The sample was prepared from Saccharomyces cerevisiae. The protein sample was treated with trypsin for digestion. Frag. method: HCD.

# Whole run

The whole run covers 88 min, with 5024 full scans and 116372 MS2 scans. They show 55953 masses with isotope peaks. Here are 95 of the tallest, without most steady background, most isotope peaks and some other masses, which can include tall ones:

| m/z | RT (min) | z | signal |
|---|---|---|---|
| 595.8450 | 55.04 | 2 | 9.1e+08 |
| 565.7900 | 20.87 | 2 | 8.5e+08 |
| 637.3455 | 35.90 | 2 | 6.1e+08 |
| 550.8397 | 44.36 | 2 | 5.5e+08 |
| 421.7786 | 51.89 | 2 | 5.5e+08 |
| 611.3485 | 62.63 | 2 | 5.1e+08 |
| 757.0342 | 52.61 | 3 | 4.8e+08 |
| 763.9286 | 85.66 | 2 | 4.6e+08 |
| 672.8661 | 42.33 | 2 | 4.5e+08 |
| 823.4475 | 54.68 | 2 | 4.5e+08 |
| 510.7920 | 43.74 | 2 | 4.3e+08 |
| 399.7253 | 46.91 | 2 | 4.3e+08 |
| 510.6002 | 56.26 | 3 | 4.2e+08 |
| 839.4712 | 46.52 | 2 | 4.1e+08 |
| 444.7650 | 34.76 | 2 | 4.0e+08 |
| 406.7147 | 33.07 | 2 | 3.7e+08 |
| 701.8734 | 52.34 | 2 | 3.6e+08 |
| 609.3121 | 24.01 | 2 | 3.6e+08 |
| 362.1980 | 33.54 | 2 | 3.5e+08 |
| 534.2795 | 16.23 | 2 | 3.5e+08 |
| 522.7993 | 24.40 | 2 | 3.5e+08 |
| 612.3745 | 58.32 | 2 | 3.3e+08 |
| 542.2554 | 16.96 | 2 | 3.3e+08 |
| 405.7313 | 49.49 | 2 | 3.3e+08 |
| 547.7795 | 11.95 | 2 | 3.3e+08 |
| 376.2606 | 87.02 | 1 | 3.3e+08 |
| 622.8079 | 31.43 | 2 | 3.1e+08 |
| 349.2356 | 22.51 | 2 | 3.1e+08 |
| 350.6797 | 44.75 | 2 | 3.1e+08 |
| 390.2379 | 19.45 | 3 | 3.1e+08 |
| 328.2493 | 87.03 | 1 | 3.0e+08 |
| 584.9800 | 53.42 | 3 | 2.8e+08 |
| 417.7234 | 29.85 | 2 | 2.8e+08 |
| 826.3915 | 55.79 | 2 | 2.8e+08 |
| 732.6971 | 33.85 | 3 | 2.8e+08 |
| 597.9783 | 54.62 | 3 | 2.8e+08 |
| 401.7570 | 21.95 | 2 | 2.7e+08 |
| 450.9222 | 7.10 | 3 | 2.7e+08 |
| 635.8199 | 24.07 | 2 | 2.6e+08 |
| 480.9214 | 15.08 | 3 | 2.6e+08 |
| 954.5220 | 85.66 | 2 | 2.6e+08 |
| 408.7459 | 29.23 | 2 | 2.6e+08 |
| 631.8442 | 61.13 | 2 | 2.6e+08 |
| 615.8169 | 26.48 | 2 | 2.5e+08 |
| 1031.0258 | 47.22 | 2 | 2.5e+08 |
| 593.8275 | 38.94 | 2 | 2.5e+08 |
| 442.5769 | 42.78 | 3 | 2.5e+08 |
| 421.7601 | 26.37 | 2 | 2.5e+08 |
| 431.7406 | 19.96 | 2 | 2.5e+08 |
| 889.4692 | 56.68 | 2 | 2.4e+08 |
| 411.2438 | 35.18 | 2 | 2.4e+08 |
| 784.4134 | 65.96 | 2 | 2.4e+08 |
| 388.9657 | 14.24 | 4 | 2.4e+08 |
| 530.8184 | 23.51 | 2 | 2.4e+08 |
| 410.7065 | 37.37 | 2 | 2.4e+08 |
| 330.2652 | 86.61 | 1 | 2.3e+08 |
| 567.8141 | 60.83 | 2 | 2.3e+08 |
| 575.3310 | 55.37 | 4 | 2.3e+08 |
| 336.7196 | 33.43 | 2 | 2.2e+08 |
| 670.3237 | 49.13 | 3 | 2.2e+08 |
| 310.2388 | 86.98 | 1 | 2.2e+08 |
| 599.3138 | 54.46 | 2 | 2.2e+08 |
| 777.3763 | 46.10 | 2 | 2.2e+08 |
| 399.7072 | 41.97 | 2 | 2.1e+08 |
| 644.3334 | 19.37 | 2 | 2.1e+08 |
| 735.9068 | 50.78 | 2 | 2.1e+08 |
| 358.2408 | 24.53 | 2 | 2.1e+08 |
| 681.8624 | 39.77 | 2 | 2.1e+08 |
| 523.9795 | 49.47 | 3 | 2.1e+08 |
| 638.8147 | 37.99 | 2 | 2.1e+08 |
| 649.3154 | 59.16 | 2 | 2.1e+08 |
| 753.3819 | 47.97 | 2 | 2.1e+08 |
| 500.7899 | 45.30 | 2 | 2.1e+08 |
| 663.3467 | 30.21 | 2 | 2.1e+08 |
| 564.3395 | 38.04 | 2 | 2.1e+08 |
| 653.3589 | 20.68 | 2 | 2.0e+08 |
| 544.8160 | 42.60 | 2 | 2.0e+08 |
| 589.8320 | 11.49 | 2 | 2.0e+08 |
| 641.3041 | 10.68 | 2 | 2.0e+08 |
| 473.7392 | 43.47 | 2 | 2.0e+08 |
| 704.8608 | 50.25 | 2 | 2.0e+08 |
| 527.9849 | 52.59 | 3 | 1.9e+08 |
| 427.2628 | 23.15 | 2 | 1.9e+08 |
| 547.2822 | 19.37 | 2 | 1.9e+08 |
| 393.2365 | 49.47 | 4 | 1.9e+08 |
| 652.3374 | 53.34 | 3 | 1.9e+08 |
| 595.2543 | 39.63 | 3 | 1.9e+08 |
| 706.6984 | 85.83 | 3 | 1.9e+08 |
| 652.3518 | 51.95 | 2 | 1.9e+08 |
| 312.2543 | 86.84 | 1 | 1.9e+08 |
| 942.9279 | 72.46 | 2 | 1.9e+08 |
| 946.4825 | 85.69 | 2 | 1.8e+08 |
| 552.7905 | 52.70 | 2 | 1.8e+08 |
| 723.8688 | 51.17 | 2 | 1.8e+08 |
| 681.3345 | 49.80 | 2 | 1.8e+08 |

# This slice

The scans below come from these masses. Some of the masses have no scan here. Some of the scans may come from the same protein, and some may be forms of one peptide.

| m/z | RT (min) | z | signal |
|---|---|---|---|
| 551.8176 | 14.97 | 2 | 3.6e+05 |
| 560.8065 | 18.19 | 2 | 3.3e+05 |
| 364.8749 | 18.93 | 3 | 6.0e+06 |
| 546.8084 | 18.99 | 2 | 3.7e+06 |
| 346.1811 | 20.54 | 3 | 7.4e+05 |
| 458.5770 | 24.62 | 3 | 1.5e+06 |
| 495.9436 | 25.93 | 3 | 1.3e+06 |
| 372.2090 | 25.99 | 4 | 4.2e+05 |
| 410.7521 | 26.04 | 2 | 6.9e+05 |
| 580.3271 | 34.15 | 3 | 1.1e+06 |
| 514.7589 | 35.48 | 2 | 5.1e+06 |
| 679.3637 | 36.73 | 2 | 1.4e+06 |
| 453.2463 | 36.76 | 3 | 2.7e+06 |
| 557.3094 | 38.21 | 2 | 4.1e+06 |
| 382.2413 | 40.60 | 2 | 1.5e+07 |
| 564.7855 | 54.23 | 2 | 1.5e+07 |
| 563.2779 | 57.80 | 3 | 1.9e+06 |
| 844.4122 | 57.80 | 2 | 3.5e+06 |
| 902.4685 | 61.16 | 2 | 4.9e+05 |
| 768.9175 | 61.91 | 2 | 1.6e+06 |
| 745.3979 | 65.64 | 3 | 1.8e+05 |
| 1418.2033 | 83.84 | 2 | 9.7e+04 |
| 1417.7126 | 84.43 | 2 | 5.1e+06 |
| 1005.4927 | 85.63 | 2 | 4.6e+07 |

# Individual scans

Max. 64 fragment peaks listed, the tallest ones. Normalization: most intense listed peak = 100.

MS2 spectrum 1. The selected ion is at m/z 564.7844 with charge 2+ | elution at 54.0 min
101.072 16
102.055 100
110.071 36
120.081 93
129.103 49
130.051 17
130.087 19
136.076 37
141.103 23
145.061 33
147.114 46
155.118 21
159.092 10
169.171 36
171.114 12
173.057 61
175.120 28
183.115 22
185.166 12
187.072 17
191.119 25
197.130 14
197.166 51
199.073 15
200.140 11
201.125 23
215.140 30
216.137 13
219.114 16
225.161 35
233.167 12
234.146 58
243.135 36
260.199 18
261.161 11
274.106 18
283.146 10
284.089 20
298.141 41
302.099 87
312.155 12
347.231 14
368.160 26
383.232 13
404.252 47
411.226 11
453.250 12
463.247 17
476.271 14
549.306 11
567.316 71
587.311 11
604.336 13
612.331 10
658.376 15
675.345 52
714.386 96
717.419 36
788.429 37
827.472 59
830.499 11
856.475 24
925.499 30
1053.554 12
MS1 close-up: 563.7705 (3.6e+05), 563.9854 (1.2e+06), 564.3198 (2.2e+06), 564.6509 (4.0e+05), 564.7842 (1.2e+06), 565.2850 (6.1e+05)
Leading candidate: DGELFYGLSK (confidence 99%)
Protein: Large ribosomal subunit protein mL41 (MRPL27, P36526)
Ions assigned:
101.072 16 ?
102.055 100 imm. E
110.071 36 ?
120.081 93 imm. F
129.103 49 y1-H2O
130.051 17 ?
130.087 19 y1-NH3
136.076 37 imm. Y
141.103 23 ?
145.061 33 a2
147.114 46 y1
155.118 21 ?
159.092 10 ?
169.171 36 ?
171.114 12 GL internal
173.057 61 b2
175.120 28 ?
183.115 22 LS-H2O internal
185.166 12 ?
187.072 17 GE internal
191.119 25 ?
197.130 14 ?
197.166 51 ?
199.073 15 ?
200.140 11 ?
201.125 23 LS internal
215.140 30 EL-CO internal
216.137 13 y2-H2O
219.114 16 ?
225.161 35 ?
233.167 12 LF-CO internal
234.146 58 y2
243.135 36 EL internal
260.199 18 ?
261.161 11 LF internal
274.106 18 a3
283.146 10 ?
284.089 20 b3-H2O
298.141 41 ?
302.099 87 b3
312.155 12 ?
347.231 14 y3
368.160 26 FYG internal
383.232 13 ?
404.252 47 y4
411.226 11 ?
453.250 12 ?
463.247 17 ?
476.271 14 ?
549.306 11 y5-H2O
567.316 71 y5
587.311 11 ?
604.336 13 ?
612.331 10 ?
658.376 15 ?
675.345 52 ?
714.386 96 y6
717.419 36 ?
788.429 37 ?
827.472 59 y7
830.499 11 ?
856.475 24 ?
925.499 30 ?
1053.554 12 ?

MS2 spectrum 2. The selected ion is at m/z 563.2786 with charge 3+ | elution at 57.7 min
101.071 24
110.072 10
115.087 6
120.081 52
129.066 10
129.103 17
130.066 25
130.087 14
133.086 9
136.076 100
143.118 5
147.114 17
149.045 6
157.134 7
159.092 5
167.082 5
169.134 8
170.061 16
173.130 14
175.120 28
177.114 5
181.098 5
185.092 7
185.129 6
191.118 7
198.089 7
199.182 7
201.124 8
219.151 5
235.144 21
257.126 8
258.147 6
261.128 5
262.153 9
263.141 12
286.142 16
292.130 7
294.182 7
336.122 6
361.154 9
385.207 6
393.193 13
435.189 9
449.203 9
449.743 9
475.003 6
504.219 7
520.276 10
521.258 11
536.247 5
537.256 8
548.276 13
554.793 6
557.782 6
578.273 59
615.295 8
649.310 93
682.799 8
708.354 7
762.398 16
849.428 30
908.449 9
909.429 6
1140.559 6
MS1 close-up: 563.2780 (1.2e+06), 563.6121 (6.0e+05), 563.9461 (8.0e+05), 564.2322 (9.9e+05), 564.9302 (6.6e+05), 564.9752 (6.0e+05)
Leading candidate: VYDGIYQSLAGQMSR (confidence 99%)
Protein: tRNA threonylcarbamoyladenosine dehydratase 2 (TCD2, P36101)
Ions assigned:
101.071 24 imm. Q
110.072 10 ?
115.087 6 ?
120.081 52 ?
129.066 10 AG internal
129.103 17 ?
130.066 25 ?
130.087 14 ?
133.086 9 ?
136.076 100 imm. Y
143.118 5 ?
147.114 17 ?
149.045 6 ?
157.134 7 LA-CO internal
159.092 5 ?
167.082 5 ?
169.134 8 ?
170.061 16 ?
173.130 14 SL-CO internal
175.120 28 y1
177.114 5 ?
181.098 5 ?
185.092 7 ?
185.129 6 LA internal
191.118 7 ?
198.089 7 ?
199.182 7 ?
201.124 8 SL internal
219.151 5 ?
235.144 21 a2
257.126 8 AGQ internal
258.147 6 ?
261.128 5 y4 2+
262.153 9 y2
263.141 12 b2
286.142 16 DGI internal
292.130 7 YQ internal
294.182 7 ?
336.122 6 YDG internal
361.154 9 ?
385.207 6 ?
393.193 13 y3
435.189 9 b4
449.203 9 YDGI internal
449.743 9 ?
475.003 6 ?
504.219 7 y4-NH3
520.276 10 a5
521.258 11 y4
536.247 5 ?
537.256 8 ?
548.276 13 b5
554.793 6 ?
557.782 6 ?
578.273 59 y5
615.295 8 ?
649.310 93 y6
682.799 8 ?
708.354 7 ?
762.398 16 y7
849.428 30 y8
908.449 9 ?
909.429 6 ?
1140.559 6 y10

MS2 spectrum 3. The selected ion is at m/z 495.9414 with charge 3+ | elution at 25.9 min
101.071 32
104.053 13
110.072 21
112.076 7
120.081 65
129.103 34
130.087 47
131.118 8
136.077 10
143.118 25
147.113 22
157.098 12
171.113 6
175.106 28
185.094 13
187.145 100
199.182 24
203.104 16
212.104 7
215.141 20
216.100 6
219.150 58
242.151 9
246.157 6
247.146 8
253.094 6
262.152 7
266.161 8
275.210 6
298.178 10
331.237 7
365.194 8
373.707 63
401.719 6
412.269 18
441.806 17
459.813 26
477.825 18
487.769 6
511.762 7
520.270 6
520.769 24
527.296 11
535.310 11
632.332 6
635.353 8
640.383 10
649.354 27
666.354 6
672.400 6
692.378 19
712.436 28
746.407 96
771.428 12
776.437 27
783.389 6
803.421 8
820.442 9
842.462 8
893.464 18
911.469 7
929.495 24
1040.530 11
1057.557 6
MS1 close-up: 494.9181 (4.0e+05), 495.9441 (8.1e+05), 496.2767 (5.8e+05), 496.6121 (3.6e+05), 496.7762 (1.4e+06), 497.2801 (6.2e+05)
Leading candidate: TTLIQSAMIDHKK (confidence 99%)
Protein: Uncharacterized mitochondrial carrier YFR045W (YFR045W, P43617) (or a close relative)
Ions assigned:
101.071 32 imm. Q
104.053 13 imm. M
110.072 21 imm. H
112.076 7 ?
120.081 65 ?
129.103 34 y1-H2O
130.087 47 y1-NH3
131.118 8 ?
136.077 10 ?
143.118 25 ?
147.113 22 y1
157.098 12 ?
171.113 6 ?
175.106 28 a2
185.094 13 b2-H2O
187.145 100 ?
199.182 24 ?
203.104 16 b2
212.104 7 ?
215.141 20 ?
216.100 6 ?
219.150 58 ?
242.151 9 ?
246.157 6 ?
247.146 8 ?
253.094 6 ?
262.152 7 ?
266.161 8 ?
275.210 6 y2
298.178 10 b3-H2O
331.237 7 ?
365.194 8 ?
373.707 63 ?
401.719 6 ?
412.269 18 y3
441.806 17 ?
459.813 26 ?
477.825 18 ?
487.769 6 ?
511.762 7 ?
520.270 6 y9-H2O 2+
520.769 24 y9-NH3 2+
527.296 11 y4
535.310 11 ?
632.332 6 ?
635.353 8 ?
640.383 10 y5
649.354 27 ?
666.354 6 ?
672.400 6 ?
692.378 19 ?
712.436 28 ?
746.407 96 ?
771.428 12 y6
776.437 27 ?
783.389 6 ?
803.421 8 ?
820.442 9 ?
842.462 8 y7
893.464 18 ?
911.469 7 ?
929.495 24 y8
1040.530 11 y9-NH3
1057.557 6 y9

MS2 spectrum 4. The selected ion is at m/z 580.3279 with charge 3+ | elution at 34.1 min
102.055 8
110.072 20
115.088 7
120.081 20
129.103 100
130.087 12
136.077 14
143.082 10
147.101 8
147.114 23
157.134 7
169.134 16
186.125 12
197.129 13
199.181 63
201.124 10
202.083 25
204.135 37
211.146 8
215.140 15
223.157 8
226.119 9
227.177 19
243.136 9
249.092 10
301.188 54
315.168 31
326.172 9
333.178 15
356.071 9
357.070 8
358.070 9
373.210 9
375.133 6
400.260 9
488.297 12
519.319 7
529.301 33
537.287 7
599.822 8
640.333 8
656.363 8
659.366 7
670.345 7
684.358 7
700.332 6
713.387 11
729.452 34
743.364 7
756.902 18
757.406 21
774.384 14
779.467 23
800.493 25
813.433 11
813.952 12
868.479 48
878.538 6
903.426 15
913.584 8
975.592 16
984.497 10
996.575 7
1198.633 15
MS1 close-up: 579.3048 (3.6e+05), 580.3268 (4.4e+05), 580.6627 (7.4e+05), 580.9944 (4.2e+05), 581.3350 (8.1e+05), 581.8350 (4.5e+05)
Leading candidate: ILSNISDKPLEPVEGK (confidence 99%)
Protein: tRNA threonylcarbamoyladenosine dehydratase 2 (TCD2, P36101)
Ions assigned:
102.055 8 imm. E
110.072 20 ?
115.088 7 ?
120.081 20 ?
129.103 100 y1-H2O
130.087 12 y1-NH3
136.077 14 ?
143.082 10 ?
147.101 8 ?
147.114 23 y1
157.134 7 ?
169.134 16 ?
186.125 12 y2-H2O
197.129 13 ?
199.181 63 a2
201.124 10 ?
202.083 25 ?
204.135 37 y2
211.146 8 ?
215.140 15 ?
223.157 8 ?
226.119 9 ?
227.177 19 b2
243.136 9 ?
249.092 10 ?
301.188 54 ?
315.168 31 y3-H2O
326.172 9 EPV internal
333.178 15 y3
356.071 9 ?
357.070 8 ?
358.070 9 ?
373.210 9 ?
375.133 6 ?
400.260 9 ?
488.297 12 ?
519.319 7 ?
529.301 33 y5
537.287 7 ?
599.822 8 y11 2+
640.333 8 y6-H2O
656.363 8 y12 2+
659.366 7 ?
670.345 7 ?
684.358 7 ?
700.332 6 ?
713.387 11 y13 2+
729.452 34 ?
743.364 7 ?
756.902 18 y14 2+
757.406 21 y14 2+ iso1
774.384 14 ?
779.467 23 ?
800.493 25 ?
813.433 11 ?
813.952 12 ?
868.479 48 y8
878.538 6 ?
903.426 15 ?
913.584 8 ?
975.592 16 ?
984.497 10 ?
996.575 7 y9
1198.633 15 y11

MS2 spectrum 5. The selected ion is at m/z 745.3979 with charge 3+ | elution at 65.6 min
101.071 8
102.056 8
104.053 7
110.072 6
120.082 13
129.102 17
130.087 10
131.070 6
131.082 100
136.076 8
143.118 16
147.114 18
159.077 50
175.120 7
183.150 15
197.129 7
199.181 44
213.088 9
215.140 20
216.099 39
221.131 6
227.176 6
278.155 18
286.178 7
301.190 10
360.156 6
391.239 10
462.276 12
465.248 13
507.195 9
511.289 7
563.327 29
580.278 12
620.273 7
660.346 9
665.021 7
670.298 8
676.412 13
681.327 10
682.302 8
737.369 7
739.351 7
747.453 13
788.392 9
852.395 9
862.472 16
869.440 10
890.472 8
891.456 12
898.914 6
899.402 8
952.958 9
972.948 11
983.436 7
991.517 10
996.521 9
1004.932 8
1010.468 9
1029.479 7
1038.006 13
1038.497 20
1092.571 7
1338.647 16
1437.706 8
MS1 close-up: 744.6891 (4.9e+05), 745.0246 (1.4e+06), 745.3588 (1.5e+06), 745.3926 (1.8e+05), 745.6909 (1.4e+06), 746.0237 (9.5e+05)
Leading candidate: unassigned
Some peaks fit a peptide that may have been co-isolated: SAGLENSHVDMTEDAITALMK (3+, m/z 745.03): y1 147.114; b2 159.077; b3 216.099; y2 278.155; y3 391.239; y4 462.276; y8 862.472; y9 991.517; y13 1437.706

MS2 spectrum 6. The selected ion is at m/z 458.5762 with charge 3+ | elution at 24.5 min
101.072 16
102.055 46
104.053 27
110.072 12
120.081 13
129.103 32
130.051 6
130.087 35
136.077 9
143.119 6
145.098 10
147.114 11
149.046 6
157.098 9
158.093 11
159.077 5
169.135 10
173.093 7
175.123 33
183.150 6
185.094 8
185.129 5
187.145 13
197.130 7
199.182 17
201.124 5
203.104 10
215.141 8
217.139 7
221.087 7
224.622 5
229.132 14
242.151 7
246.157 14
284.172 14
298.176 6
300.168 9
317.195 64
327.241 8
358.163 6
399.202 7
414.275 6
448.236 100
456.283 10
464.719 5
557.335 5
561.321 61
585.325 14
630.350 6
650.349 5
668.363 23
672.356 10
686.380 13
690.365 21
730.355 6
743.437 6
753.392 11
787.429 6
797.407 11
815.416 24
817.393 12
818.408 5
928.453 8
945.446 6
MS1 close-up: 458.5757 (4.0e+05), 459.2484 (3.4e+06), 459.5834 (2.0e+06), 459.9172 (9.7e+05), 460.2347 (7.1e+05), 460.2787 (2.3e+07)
Relative to scan 3, this peptide measures about 112.10 Da lighter. Shared peaks include scan 3's b2 and y1. Shifted by that mass: that scan's y7 to 730.355 (y6 here), y8 to 817.393 (y7 here), y9 to 945.446 (y8 here).
Leading candidate: TTLIQSAM[Oxidation]IDHK (confidence 99%)
Protein: Uncharacterized mitochondrial carrier YFR045W (YFR045W, P43617) (or a close relative)
Ions assigned:
101.072 16 imm. Q
102.055 46 ?
104.053 27 imm. M
110.072 12 imm. H
120.081 13 ?
129.103 32 y1-H2O
130.051 6 ?
130.087 35 y1-NH3
136.077 9 ?
143.119 6 ?
145.098 10 ?
147.114 11 y1
149.046 6 ?
157.098 9 ?
158.093 11 ?
159.077 5 ?
169.135 10 ?
173.093 7 ?
175.123 33 ?
183.150 6 ?
185.094 8 b2-H2O
185.129 5 ?
187.145 13 ?
197.130 7 ?
199.182 17 ?
201.124 5 ?
203.104 10 b2
215.141 8 ?
217.139 7 ?
221.087 7 ?
224.622 5 ?
229.132 14 ?
242.151 7 ?
246.157 14 ?
284.172 14 y2
298.176 6 b3-H2O
300.168 9 ?
317.195 64 ?
327.241 8 ?
358.163 6 ?
399.202 7 y3
414.275 6 ?
448.236 100 ?
456.283 10 ?
464.719 5 y8-NH3 2+
557.335 5 b5
561.321 61 ?
585.325 14 ?
630.350 6 ?
650.349 5 ?
668.363 23 ?
672.356 10 ?
686.380 13 ?
690.365 21 ?
730.355 6 y6
743.437 6 ?
753.392 11 y7-CH4SO
787.429 6 ?
797.407 11 ?
815.416 24 ?
817.393 12 y7
818.408 5 ?
928.453 8 ?
945.446 6 y8
Probable co-eluting peptide: KVVEETELMAAR (3+, m/z 459.25): y2 246.157; y3 317.195; b3 327.241; y4 448.236; b4 456.283; y5 561.321; b5 585.325; b6 686.380; y6 690.365; b7 815.416

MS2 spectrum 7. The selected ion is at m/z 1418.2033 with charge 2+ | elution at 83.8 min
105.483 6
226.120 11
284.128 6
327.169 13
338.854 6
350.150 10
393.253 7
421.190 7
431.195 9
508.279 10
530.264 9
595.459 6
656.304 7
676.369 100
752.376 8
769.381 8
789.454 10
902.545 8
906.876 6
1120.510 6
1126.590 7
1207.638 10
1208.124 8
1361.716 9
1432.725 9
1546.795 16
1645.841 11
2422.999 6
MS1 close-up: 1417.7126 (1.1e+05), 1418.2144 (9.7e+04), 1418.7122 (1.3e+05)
Leading candidate: YWAPQTSQN[Deamidated]LVNATENDLLPADFVK (confidence 50%); or YWAPQTSQ[Deamidated]NLVNATENDLLPADFVK (confidence 15%); or YWAPQ[Deamidated]TSQNLVNATENDLLPADFVK (confidence 15%); or YWAPQTSQNLVNATENDLLPADFVK with an M+1 precursor (confidence 5%)
Protein: MICOS complex subunit MIC27 (MIC27, P50945)
Ions assigned, assuming the first:
105.483 6 ?
226.120 11 PQ internal
284.128 6 PAD internal
327.169 13 PQT internal
338.854 6 ?
350.150 10 b2
393.253 7 y3
421.190 7 b3
431.195 9 PADF internal
508.279 10 y4
530.264 9 PADFV internal
595.459 6 ?
656.304 7 ?
676.369 100 y6
752.376 8 ?
769.381 8 ?
789.454 10 y7
902.545 8 y8
906.876 6 ?
1120.510 6 ?
1126.590 7 ?
1207.638 10 ?
1208.124 8 y22 2+
1361.716 9 y12
1432.725 9 y13
1546.795 16 y14
1645.841 11 y15
2422.999 6 ?

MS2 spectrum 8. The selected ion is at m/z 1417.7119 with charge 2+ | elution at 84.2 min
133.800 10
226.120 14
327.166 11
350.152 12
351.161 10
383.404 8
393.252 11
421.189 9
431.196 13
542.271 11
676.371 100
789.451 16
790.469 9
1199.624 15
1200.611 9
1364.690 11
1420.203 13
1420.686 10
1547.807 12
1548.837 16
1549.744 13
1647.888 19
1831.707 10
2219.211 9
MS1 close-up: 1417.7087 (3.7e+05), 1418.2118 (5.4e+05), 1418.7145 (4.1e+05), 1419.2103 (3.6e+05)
Leading candidate: YWAPQTSQNLVNATENDLLPADFVK (confidence 60%)
Protein: MICOS complex subunit MIC27 (MIC27, P50945), if the peptide is right
Ions assigned:
133.800 10 ?
226.120 14 ?
327.166 11 PQT internal
350.152 12 b2
351.161 10 ?
383.404 8 ?
393.252 11 y3
421.189 9 b3
431.196 13 PADF internal
542.271 11 ?
676.371 100 y6
789.451 16 y7
790.469 9 ?
1199.624 15 ?
1200.611 9 ?
1364.690 11 ?
1420.203 13 ?
1420.686 10 ?
1547.807 12 ?
1548.837 16 ?
1549.744 13 ?
1647.888 19 ?
1831.707 10 ?
2219.211 9 ?

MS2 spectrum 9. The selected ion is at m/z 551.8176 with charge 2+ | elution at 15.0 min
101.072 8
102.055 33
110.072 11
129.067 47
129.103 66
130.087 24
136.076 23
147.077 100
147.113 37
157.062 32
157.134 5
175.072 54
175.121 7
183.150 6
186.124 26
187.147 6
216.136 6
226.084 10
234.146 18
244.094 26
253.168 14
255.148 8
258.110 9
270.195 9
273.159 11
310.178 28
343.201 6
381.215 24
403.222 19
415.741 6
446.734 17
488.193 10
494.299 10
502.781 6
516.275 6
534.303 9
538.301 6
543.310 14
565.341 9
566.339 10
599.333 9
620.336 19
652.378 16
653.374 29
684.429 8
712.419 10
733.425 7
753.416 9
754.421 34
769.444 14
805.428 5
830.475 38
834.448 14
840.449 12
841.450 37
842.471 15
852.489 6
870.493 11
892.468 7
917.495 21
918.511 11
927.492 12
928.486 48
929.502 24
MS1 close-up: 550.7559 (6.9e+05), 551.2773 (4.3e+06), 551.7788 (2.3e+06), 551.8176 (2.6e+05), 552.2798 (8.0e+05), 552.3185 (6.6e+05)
Leading candidate: GKSPISGISTR (confidence 90%)
Protein: tRNA threonylcarbamoyladenosine dehydratase 2 (TCD2, P36101)
Ions assigned:
101.072 8 ?
102.055 33 ?
110.072 11 ?
129.067 47 ?
129.103 66 ?
130.087 24 ?
136.076 23 ?
147.077 100 ?
147.113 37 ?
157.062 32 ?
157.134 5 ?
175.072 54 ?
175.121 7 y1
183.150 6 ?
186.124 26 b2
187.147 6 ?
216.136 6 ?
226.084 10 ?
234.146 18 ?
244.094 26 ?
253.168 14 ?
255.148 8 b3-H2O
258.110 9 ?
270.195 9 ?
273.159 11 b3
310.178 28 ?
343.201 6 ?
381.215 24 ?
403.222 19 ?
415.741 6 y8 2+
446.734 17 ?
488.193 10 ?
494.299 10 ?
502.781 6 ?
516.275 6 y5-NH3
534.303 9 ?
538.301 6 ?
543.310 14 precursor-NH3 2+
565.341 9 ?
566.339 10 ?
599.333 9 ?
620.336 19 y6
652.378 16 ?
653.374 29 ?
684.429 8 ?
712.419 10 ?
733.425 7 y7
753.416 9 ?
754.421 34 ?
769.444 14 ?
805.428 5 ?
830.475 38 y8
834.448 14 ?
840.449 12 ?
841.450 37 ?
842.471 15 ?
852.489 6 ?
870.493 11 ?
892.468 7 ?
917.495 21 y9
918.511 11 ?
927.492 12 ?
928.486 48 ?
929.502 24 ?

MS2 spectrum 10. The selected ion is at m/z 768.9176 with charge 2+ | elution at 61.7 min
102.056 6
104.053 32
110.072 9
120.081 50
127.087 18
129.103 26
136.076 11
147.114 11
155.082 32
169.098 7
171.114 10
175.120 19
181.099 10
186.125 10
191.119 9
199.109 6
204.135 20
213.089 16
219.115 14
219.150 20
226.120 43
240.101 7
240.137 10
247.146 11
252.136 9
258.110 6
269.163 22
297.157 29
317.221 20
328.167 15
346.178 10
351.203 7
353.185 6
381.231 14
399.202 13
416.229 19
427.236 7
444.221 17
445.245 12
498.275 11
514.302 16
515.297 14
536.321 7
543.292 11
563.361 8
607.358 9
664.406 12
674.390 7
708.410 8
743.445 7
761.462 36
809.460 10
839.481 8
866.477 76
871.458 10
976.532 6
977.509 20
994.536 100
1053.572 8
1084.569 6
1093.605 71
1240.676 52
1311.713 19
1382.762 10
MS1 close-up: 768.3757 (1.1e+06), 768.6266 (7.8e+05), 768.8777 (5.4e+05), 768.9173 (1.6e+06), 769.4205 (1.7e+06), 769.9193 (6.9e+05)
Leading candidate: GPAAFVQGTTATIFR (confidence 99%)
Protein: Uncharacterized mitochondrial carrier YFR045W (YFR045W, P43617) (or a close relative)
Ions assigned:
102.056 6 ?
104.053 32 ?
110.072 9 ?
120.081 50 imm. F
127.087 18 a2
129.103 26 ?
136.076 11 ?
147.114 11 ?
155.082 32 b2
169.098 7 PA internal
171.114 10 ?
175.120 19 y1
181.099 10 ?
186.125 10 ?
191.119 9 AF-CO internal
199.109 6 ?
204.135 20 ?
213.089 16 ?
219.115 14 AF internal
219.150 20 FV-CO internal
226.120 43 b3
240.101 7 ?
240.137 10 PAA internal
247.146 11 FV internal
252.136 9 ?
258.110 6 ?
269.163 22 a4
297.157 29 b4
317.221 20 ?
328.167 15 ?
346.178 10 ?
351.203 7 ?
353.185 6 ?
381.231 14 ?
399.202 13 ?
416.229 19 ?
427.236 7 ?
444.221 17 ?
445.245 12 ?
498.275 11 ?
514.302 16 ?
515.297 14 a6
536.321 7 y4
543.292 11 b6
563.361 8 ?
607.358 9 y5
664.406 12 ?
674.390 7 ?
708.410 8 y6
743.445 7 ?
761.462 36 ?
809.460 10 y7
839.481 8 ?
866.477 76 y8
871.458 10 ?
976.532 6 y9-H2O
977.509 20 y9-NH3
994.536 100 y9
1053.572 8 ?
1084.569 6 ?
1093.605 71 y10
1240.676 52 y11
1311.713 19 y12
1382.762 10 ?

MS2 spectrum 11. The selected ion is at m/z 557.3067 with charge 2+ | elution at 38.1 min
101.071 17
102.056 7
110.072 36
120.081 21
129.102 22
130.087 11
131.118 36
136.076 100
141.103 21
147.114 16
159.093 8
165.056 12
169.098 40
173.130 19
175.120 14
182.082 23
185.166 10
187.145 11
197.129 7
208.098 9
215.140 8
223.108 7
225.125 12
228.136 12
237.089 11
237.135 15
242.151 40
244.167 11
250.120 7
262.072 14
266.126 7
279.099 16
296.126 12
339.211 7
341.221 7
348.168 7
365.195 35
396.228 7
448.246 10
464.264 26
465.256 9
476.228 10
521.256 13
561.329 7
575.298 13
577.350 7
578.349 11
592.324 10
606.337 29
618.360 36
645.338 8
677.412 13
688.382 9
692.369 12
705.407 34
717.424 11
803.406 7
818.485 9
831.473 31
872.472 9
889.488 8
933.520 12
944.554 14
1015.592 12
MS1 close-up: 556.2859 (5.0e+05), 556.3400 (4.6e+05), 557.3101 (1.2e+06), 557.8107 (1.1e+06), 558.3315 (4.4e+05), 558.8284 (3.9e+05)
Leading candidate: LQVQHVINY (confidence 99%)
Protein: MICOS complex subunit MIC27 (MIC27, P50945)
Ions assigned:
101.071 17 imm. Q
102.056 7 ?
110.072 36 imm. H
120.081 21 ?
129.102 22 ?
130.087 11 ?
131.118 36 ?
136.076 100 imm. Y
141.103 21 ?
147.114 16 ?
159.093 8 ?
165.056 12 ?
169.098 40 ?
173.130 19 ?
175.120 14 ?
182.082 23 y1
185.166 10 ?
187.145 11 ?
197.129 7 ?
208.098 9 ?
215.140 8 ?
223.108 7 ?
225.125 12 b2-NH3
228.136 12 ?
237.089 11 ?
237.135 15 ?
242.151 40 b2
244.167 11 ?
250.120 7 ?
262.072 14 ?
266.126 7 ?
279.099 16 y2-NH3
296.126 12 y2
339.211 7 ?
341.221 7 b3
348.168 7 ?
365.195 35 VQH internal
396.228 7 ?
448.246 10 ?
464.264 26 VQHV internal
465.256 9 ?
476.228 10 ?
521.256 13 ?
561.329 7 ?
575.298 13 ?
577.350 7 ?
578.349 11 ?
592.324 10 ?
606.337 29 b5
618.360 36 ?
645.338 8 y5
677.412 13 a6
688.382 9 b6-NH3
692.369 12 ?
705.407 34 b6
717.424 11 ?
803.406 7 ?
818.485 9 b7
831.473 31 ?
872.472 9 y7
889.488 8 ?
933.520 12 ?
944.554 14 ?
1015.592 12 ?

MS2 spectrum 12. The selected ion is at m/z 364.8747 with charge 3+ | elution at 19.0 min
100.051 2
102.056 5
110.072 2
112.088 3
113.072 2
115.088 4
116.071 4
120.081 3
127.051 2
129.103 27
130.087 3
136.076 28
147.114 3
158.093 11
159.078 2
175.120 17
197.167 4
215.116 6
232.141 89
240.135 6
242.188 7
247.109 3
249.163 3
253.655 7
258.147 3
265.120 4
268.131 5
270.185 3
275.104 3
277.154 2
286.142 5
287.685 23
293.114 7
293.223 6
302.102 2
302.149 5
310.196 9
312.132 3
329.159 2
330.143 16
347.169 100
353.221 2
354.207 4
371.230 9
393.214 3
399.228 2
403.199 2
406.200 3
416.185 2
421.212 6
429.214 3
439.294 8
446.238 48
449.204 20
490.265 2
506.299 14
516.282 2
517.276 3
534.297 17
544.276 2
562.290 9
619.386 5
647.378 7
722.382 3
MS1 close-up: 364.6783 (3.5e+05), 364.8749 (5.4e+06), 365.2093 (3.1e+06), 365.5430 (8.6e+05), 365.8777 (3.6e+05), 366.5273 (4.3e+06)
Leading candidate: IKEYIVN[Deamidated]GR (confidence 99%)
Protein: Large ribosomal subunit protein mL41 (MRPL27, P36526)
Ions assigned:
100.051 2 ?
102.056 5 imm. E
110.072 2 ?
112.088 3 imm. R-NH3
113.072 2 ?
115.088 4 ?
116.071 4 ?
120.081 3 ?
127.051 2 ?
129.103 27 ?
130.087 3 ?
136.076 28 imm. Y
147.114 3 ?
158.093 11 y1-NH3
159.078 2 ?
175.120 17 y1
197.167 4 ?
215.116 6 y2-NH3
232.141 89 y2
240.135 6 KE-H2O internal
242.188 7 b2
247.109 3 ?
249.163 3 ?
253.655 7 ?
258.147 3 KE internal
265.120 4 EY-CO internal
268.131 5 ?
270.185 3 ?
275.104 3 EY-H2O internal
277.154 2 YI internal
286.142 5 ?
287.685 23 ?
293.114 7 EY internal
293.223 6 ?
302.102 2 ?
302.149 5 ?
310.196 9 ?
312.132 3 ?
329.159 2 y3-H2O
330.143 16 y3-NH3
347.169 100 y3
353.221 2 b3-H2O
354.207 4 b3-NH3
371.230 9 b3
393.214 3 ?
399.228 2 ?
403.199 2 KEY-H2O internal
406.200 3 EYI internal
416.185 2 ?
421.212 6 KEY internal
429.214 3 y4-NH3
439.294 8 ?
446.238 48 y4
449.204 20 ?
490.265 2 y8 2+
506.299 14 a4
516.282 2 b4-H2O
517.276 3 ?
534.297 17 b4
544.276 2 ?
562.290 9 ?
619.386 5 a5
647.378 7 b5
722.382 3 y6

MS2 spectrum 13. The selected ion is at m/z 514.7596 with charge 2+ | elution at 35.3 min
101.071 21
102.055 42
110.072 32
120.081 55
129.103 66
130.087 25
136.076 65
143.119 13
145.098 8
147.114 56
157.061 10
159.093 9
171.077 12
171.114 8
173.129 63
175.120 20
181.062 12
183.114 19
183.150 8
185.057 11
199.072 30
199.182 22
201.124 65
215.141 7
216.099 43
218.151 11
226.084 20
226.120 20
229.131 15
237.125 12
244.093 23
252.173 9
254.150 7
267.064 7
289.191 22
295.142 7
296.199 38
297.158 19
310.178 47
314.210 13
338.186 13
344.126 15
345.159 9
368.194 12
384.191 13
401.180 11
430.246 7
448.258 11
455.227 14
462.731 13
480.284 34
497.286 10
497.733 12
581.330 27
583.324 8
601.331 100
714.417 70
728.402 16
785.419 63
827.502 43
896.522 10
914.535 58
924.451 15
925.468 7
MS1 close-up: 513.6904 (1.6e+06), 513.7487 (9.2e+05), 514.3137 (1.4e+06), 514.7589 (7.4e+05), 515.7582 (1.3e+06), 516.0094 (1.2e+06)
Leading candidate: NEGFTGLYK (confidence 99%)
Protein: Mitochondrial pyrimidine nucleotide transporter RIM2 (RIM2, P38127)
Ions assigned:
101.071 21 ?
102.055 42 imm. E
110.072 32 ?
120.081 55 imm. F
129.103 66 y1-H2O
130.087 25 y1-NH3
136.076 65 imm. Y
143.119 13 ?
145.098 8 ?
147.114 56 y1
157.061 10 ?
159.093 9 ?
171.077 12 ?
171.114 8 ?
173.129 63 ?
175.120 20 ?
181.062 12 ?
183.114 19 ?
183.150 8 ?
185.057 11 ?
199.072 30 ?
199.182 22 ?
201.124 65 ?
215.141 7 ?
216.099 43 a2
218.151 11 ?
226.084 20 b2-H2O
226.120 20 ?
229.131 15 ?
237.125 12 ?
244.093 23 b2
252.173 9 ?
254.150 7 ?
267.064 7 ?
289.191 22 ?
295.142 7 ?
296.199 38 ?
297.158 19 ?
310.178 47 y2
314.210 13 ?
338.186 13 ?
344.126 15 ?
345.159 9 ?
368.194 12 ?
384.191 13 ?
401.180 11 ?
430.246 7 ?
448.258 11 ?
455.227 14 ?
462.731 13 ?
480.284 34 y4
497.286 10 ?
497.733 12 ?
581.330 27 y5
583.324 8 ?
601.331 100 ?
714.417 70 ?
728.402 16 y6
785.419 63 y7
827.502 43 ?
896.522 10 ?
914.535 58 ?
924.451 15 ?
925.468 7 ?

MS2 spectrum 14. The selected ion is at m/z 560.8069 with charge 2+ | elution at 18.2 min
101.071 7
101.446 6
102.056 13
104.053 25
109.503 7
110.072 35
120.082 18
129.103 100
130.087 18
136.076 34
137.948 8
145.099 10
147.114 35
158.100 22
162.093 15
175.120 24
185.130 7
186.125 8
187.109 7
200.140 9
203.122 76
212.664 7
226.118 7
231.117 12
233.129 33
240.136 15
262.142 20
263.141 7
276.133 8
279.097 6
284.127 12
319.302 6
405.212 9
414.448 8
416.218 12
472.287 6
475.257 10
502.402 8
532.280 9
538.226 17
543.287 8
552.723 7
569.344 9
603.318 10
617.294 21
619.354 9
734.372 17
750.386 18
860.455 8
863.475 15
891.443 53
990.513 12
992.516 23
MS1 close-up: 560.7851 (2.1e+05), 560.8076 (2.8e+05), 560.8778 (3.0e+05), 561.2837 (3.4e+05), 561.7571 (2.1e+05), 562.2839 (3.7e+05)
Leading candidate: KELFQNVDK (confidence 99%)
Protein: Phosphatidylinositol transfer protein SFH5 (SFH5, P47008)
Ions assigned:
101.071 7 imm. Q
101.446 6 ?
102.056 13 imm. E
104.053 25 ?
109.503 7 ?
110.072 35 ?
120.082 18 imm. F
129.103 100 y1-H2O
130.087 18 y1-NH3
136.076 34 ?
137.948 8 ?
145.099 10 ?
147.114 35 y1
158.100 22 ?
162.093 15 ?
175.120 24 ?
185.130 7 ?
186.125 8 ?
187.109 7 ?
200.140 9 ?
203.122 76 ?
212.664 7 ?
226.118 7 ?
231.117 12 ?
233.129 33 ?
240.136 15 b2-H2O
262.142 20 y2
263.141 7 ?
276.133 8 ?
279.097 6 ?
284.127 12 ?
319.302 6 ?
405.212 9 ?
414.448 8 ?
416.218 12 ?
472.287 6 ?
475.257 10 y4
502.402 8 ?
532.280 9 ?
538.226 17 ?
543.287 8 ?
552.723 7 ?
569.344 9 ?
603.318 10 y5
617.294 21 ?
619.354 9 ?
734.372 17 ?
750.386 18 y6
860.455 8 ?
863.475 15 y7
891.443 53 ?
990.513 12 ?
992.516 23 y8

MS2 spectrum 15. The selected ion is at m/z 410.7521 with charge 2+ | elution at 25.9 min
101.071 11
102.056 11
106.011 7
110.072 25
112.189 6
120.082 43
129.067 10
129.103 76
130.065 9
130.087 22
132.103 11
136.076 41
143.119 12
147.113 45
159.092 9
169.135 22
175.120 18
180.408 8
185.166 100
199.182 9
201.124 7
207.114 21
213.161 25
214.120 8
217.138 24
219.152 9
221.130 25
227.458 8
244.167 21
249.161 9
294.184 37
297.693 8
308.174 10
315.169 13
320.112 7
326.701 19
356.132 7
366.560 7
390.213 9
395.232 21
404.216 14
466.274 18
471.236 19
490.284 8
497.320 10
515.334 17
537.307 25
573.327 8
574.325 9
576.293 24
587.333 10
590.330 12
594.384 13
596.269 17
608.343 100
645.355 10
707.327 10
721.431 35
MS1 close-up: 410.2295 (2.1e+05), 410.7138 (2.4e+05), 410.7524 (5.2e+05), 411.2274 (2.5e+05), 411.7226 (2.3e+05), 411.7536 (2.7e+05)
Leading candidate: VLAAATFK (confidence 99%)
Protein: MICOS complex subunit MIC27 (MIC27, P50945)
Ions assigned:
101.071 11 ?
102.056 11 ?
106.011 7 ?
110.072 25 ?
112.189 6 ?
120.082 43 imm. F
129.067 10 ?
129.103 76 y1-H2O
130.065 9 ?
130.087 22 y1-NH3
132.103 11 ?
136.076 41 ?
143.119 12 ?
147.113 45 y1
159.092 9 ?
169.135 22 ?
175.120 18 ?
180.408 8 ?
185.166 100 a2
199.182 9 ?
201.124 7 ?
207.114 21 ?
213.161 25 b2
214.120 8 AAA internal
217.138 24 ?
219.152 9 ?
221.130 25 ?
227.458 8 ?
244.167 21 ?
249.161 9 ?
294.184 37 y2
297.693 8 ?
308.174 10 ?
315.169 13 AAAT internal
320.112 7 ?
326.701 19 ?
356.132 7 ?
366.560 7 ?
390.213 9 ?
395.232 21 y3
404.216 14 ?
466.274 18 y4
471.236 19 ?
490.284 8 ?
497.320 10 ?
515.334 17 ?
537.307 25 y5
573.327 8 ?
574.325 9 ?
576.293 24 ?
587.333 10 ?
590.330 12 y6-H2O
594.384 13 ?
596.269 17 ?
608.343 100 y6
645.355 10 ?
707.327 10 ?
721.431 35 y7

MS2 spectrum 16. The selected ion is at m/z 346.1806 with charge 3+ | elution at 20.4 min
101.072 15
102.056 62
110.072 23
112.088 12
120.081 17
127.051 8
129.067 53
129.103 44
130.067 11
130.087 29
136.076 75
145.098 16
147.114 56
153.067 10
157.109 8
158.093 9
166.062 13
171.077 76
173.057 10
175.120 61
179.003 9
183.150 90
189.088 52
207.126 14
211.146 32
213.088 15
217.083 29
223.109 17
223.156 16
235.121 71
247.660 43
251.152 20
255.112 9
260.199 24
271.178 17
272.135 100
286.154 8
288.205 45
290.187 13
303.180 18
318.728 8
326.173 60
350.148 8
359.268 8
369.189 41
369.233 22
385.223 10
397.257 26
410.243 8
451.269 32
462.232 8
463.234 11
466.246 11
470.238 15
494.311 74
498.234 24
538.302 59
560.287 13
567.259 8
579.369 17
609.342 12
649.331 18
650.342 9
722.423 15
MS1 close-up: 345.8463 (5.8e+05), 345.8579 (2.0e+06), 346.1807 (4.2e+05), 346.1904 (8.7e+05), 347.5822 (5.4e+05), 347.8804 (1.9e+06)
Leading candidate: RDPESYLR with an M+1 precursor (confidence 99%)
Protein: Large ribosomal subunit protein mL57 (MRPL15, P36523)
Ions assigned:
101.072 15 ?
102.056 62 imm. E
110.072 23 ?
112.088 12 imm. R-NH3
120.081 17 ?
127.051 8 ?
129.067 53 ?
129.103 44 ?
130.067 11 ?
130.087 29 ?
136.076 75 imm. Y
145.098 16 ?
147.114 56 ?
153.067 10 ?
157.109 8 y1-H2O
158.093 9 y1-NH3
166.062 13 ?
171.077 76 ?
173.057 10 ?
175.120 61 y1
179.003 9 ?
183.150 90 ?
189.088 52 ?
207.126 14 ?
211.146 32 ?
213.088 15 ?
217.083 29 ?
223.109 17 ?
223.156 16 ?
235.121 71 ?
247.660 43 ?
251.152 20 ?
255.112 9 b2-NH3
260.199 24 ?
271.178 17 y2-NH3
272.135 100 b2
286.154 8 ?
288.205 45 y2
290.187 13 ?
303.180 18 ?
318.728 8 ?
326.173 60 ?
350.148 8 ?
359.268 8 ?
369.189 41 b3
369.233 22 ?
385.223 10 ?
397.257 26 ?
410.243 8 ?
451.269 32 y3
462.232 8 ?
463.234 11 ?
466.246 11 ?
470.238 15 a4
494.311 74 ?
498.234 24 b4
538.302 59 y4
560.287 13 ?
567.259 8 b5-H2O
579.369 17 ?
609.342 12 ?
649.331 18 y5-H2O
650.342 9 ?
722.423 15 ?

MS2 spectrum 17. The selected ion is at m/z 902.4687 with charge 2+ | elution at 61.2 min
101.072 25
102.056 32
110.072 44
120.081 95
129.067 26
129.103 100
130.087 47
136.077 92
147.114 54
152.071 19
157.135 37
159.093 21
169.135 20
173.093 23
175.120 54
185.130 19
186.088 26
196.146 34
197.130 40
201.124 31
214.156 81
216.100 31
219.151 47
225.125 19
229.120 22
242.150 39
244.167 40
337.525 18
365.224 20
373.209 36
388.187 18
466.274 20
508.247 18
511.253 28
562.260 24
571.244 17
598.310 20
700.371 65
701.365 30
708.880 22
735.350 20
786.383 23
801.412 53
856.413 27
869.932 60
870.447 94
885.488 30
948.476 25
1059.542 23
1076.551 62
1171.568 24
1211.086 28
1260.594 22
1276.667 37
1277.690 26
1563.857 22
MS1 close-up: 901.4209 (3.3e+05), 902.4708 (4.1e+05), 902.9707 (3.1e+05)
Leading candidate: QIANTSIQFTAYTAFK (confidence 99%)
Protein: Uncharacterized mitochondrial carrier YFR045W (YFR045W, P43617) (or a close relative)
Ions assigned:
101.072 25 a1
102.056 32 ?
110.072 44 ?
120.081 95 imm. F
129.067 26 ?
129.103 100 y1-H2O
130.087 47 y1-NH3
136.077 92 imm. Y
147.114 54 y1
152.071 19 ?
157.135 37 ?
159.093 21 ?
169.135 20 ?
173.093 23 ?
175.120 54 ?
185.130 19 ?
186.088 26 ?
196.146 34 ?
197.130 40 ?
201.124 31 ?
214.156 81 a2
216.100 31 ?
219.151 47 ?
225.125 19 b2-NH3
229.120 22 ?
242.150 39 b2
244.167 40 ?
337.525 18 ?
365.224 20 y3
373.209 36 ?
388.187 18 ?
466.274 20 y4
508.247 18 ?
511.253 28 b5-NH3
562.260 24 ?
571.244 17 ?
598.310 20 ?
700.371 65 y6
701.365 30 ?
708.880 22 ?
735.350 20 ?
786.383 23 ?
801.412 53 y7
856.413 27 ?
869.932 60 ?
870.447 94 ?
885.488 30 ?
948.476 25 y8
1059.542 23 y9-NH3
1076.551 62 y9
1171.568 24 ?
1211.086 28 ?
1260.594 22 ?
1276.667 37 y11
1277.690 26 ?
1563.857 22 ?

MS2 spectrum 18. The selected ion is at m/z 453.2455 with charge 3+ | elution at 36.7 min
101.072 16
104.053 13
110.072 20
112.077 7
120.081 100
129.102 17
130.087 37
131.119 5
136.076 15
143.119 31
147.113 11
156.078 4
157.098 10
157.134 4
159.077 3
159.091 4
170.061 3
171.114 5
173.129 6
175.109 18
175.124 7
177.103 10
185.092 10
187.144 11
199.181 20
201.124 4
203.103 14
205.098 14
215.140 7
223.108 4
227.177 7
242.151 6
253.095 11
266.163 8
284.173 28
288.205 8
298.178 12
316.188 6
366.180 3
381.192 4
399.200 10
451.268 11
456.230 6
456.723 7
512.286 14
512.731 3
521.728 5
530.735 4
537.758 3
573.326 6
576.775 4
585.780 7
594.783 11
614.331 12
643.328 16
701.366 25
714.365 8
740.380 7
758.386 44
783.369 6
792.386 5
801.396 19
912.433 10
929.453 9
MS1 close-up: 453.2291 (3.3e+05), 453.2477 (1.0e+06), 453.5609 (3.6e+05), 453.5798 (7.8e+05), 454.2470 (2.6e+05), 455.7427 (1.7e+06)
Relative to scan 6, the neutral mass is about 15.99 Da lighter. Shared peaks include scan 6's b2, y1, y2 and y3. Moved by the same mass: that scan's y6 to 714.365, y7 to 801.396, y8 to 929.453.
Leading candidate: TTLIQSAMIDHK (confidence 99%)
Protein: Uncharacterized mitochondrial carrier YFR045W (YFR045W, P43617) (or a close relative)
Ions assigned:
101.072 16 imm. Q
104.053 13 imm. M
110.072 20 imm. H
112.077 7 ?
120.081 100 ?
129.102 17 y1-H2O
130.087 37 y1-NH3
131.119 5 ?
136.076 15 ?
143.119 31 ?
147.113 11 y1
156.078 4 ?
157.098 10 ?
157.134 4 ?
159.077 3 ?
159.091 4 ?
170.061 3 ?
171.114 5 ?
173.129 6 ?
175.109 18 a2
175.124 7 ?
177.103 10 ?
185.092 10 b2-H2O
187.144 11 ?
199.181 20 ?
201.124 4 ?
203.103 14 b2
205.098 14 ?
215.140 7 ?
223.108 4 ?
227.177 7 ?
242.151 6 ?
253.095 11 ?
266.163 8 y2-H2O
284.173 28 y2
288.205 8 ?
298.178 12 b3-H2O
316.188 6 b3
366.180 3 IDH internal
381.192 4 y3-H2O
399.200 10 y3
451.268 11 ?
456.230 6 y8-H2O 2+
456.723 7 y8-NH3 2+
512.286 14 y4
512.731 3 ?
521.728 5 ?
530.735 4 ?
537.758 3 ?
573.326 6 ?
576.775 4 ?
585.780 7 ?
594.783 11 ?
614.331 12 ?
643.328 16 y5
701.366 25 ?
714.365 8 y6
740.380 7 ?
758.386 44 ?
783.369 6 ?
792.386 5 ?
801.396 19 y7
912.433 10 y8-NH3
929.453 9 y8
Probable co-eluting peptide: FGSYYLR (2+, m/z 453.23): b2 205.098; y2 288.205; y3 451.268; y4 614.331; y5 701.366; y6 758.386

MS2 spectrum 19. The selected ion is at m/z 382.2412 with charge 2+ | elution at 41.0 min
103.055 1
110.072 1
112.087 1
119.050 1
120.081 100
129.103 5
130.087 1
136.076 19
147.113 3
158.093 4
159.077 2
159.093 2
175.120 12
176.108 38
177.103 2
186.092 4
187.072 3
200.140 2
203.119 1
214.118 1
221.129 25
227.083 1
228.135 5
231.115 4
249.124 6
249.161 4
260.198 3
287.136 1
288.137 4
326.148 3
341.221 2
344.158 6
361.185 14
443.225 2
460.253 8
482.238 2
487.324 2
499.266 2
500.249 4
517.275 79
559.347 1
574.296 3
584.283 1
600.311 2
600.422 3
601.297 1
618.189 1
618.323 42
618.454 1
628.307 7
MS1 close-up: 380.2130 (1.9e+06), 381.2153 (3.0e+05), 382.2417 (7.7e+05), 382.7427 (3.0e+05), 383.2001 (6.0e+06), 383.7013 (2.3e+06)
Leading candidate: GIGYLIK (confidence 35%); or GIGYIIK (confidence 35%)
Protein: Carnitine O-acetyltransferase YAT2 (YAT2, P40017) (or a close relative), if the peptide is right
Ions assigned, assuming the first:
103.055 1 ?
110.072 1 ?
112.087 1 ?
119.050 1 ?
120.081 100 ?
129.103 5 y1-H2O
130.087 1 y1-NH3
136.076 19 imm. Y
147.113 3 y1
158.093 4 ?
159.077 2 ?
159.093 2 ?
175.120 12 ?
176.108 38 ?
177.103 2 ?
186.092 4 ?
187.072 3 ?
200.140 2 a3
203.119 1 ?
214.118 1 ?
221.129 25 ?
227.083 1 ?
228.135 5 b3
231.115 4 ?
249.124 6 ?
249.161 4 ?
260.198 3 y2
287.136 1 ?
288.137 4 ?
326.148 3 ?
341.221 2 ?
344.158 6 ?
361.185 14 ?
443.225 2 ?
460.253 8 ?
482.238 2 ?
487.324 2 ?
499.266 2 ?
500.249 4 ?
517.275 79 ?
559.347 1 ?
574.296 3 ?
584.283 1 ?
600.311 2 ?
600.422 3 ?
601.297 1 ?
618.189 1 ?
618.323 42 ?
618.454 1 ?
628.307 7 ?

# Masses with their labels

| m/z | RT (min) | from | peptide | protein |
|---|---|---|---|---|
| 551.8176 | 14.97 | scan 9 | GKSPISGISTR | TCD2 |
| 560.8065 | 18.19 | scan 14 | KELFQNVDK | SFH5 |
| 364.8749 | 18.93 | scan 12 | IKEYIVN[Deamidated]GR | MRPL27 |
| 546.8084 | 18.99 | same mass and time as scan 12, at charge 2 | IKEYIVN[Deamidated]GR | MRPL27 |
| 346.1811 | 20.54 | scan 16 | RDPESYLR with an M+1 precursor | MRPL15 |
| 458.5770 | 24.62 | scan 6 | TTLIQSAM[Oxidation]IDHK | YFR045W (or a close relative) |
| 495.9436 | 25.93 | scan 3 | TTLIQSAMIDHKK | YFR045W (or a close relative) |
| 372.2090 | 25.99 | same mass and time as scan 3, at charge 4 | TTLIQSAMIDHKK | YFR045W (or a close relative) |
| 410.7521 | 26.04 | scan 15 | VLAAATFK | MIC27 |
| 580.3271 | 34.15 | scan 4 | ILSNISDKPLEPVEGK | TCD2 |
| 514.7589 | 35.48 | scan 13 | NEGFTGLYK | RIM2 |
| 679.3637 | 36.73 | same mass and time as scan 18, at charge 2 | TTLIQSAMIDHK | YFR045W (or a close relative) |
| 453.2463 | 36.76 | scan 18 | TTLIQSAMIDHK | YFR045W (or a close relative) |
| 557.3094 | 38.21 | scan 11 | LQVQHVINY | MIC27 |
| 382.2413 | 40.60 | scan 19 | GIGYLIK (only a guess) | YAT2 (or a close relative), if the peptide is right |
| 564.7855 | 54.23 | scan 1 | DGELFYGLSK | MRPL27 |
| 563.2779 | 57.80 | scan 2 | VYDGIYQSLAGQMSR | TCD2 |
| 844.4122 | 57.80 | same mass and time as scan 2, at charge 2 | VYDGIYQSLAGQMSR | TCD2 |
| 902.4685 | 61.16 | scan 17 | QIANTSIQFTAYTAFK | YFR045W (or a close relative) |
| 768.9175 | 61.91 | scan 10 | GPAAFVQGTTATIFR | YFR045W (or a close relative) |
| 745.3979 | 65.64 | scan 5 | unlabelled | - |
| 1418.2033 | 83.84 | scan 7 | YWAPQTSQN[Deamidated]LVNATENDLLPADFVK (uncertain) | MIC27 |
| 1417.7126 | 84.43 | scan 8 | YWAPQTSQNLVNATENDLLPADFVK (uncertain) | MIC27, if the peptide is right |
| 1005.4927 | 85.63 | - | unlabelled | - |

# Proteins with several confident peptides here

- Scans 1 and 12: 2 peptides of Large ribosomal subunit protein mL41 (MRPL27, P36526). These scans cover residues 26-35 and 122-130 of its 146 residues.
- Scans 2, 4 and 9: 3 peptides of tRNA threonylcarbamoyladenosine dehydratase 2 (TCD2, P36101). These scans cover residues 313-328, 333-347 and 372-382 of its 447 residues.
- Scans 3, 6, 10, 17 and 18: 4 peptides of Uncharacterized mitochondrial carrier YFR045W (YFR045W, P43617). These scans cover residues 125-137 and 179-209 of its 309 residues. Each could also come from a close relative.
- Scans 7, 11 and 15: 3 peptides of MICOS complex subunit MIC27 (MIC27, P50945). These scans cover residues 78-86 and 155-187 of its 234 residues. Scan 8 may belong here too.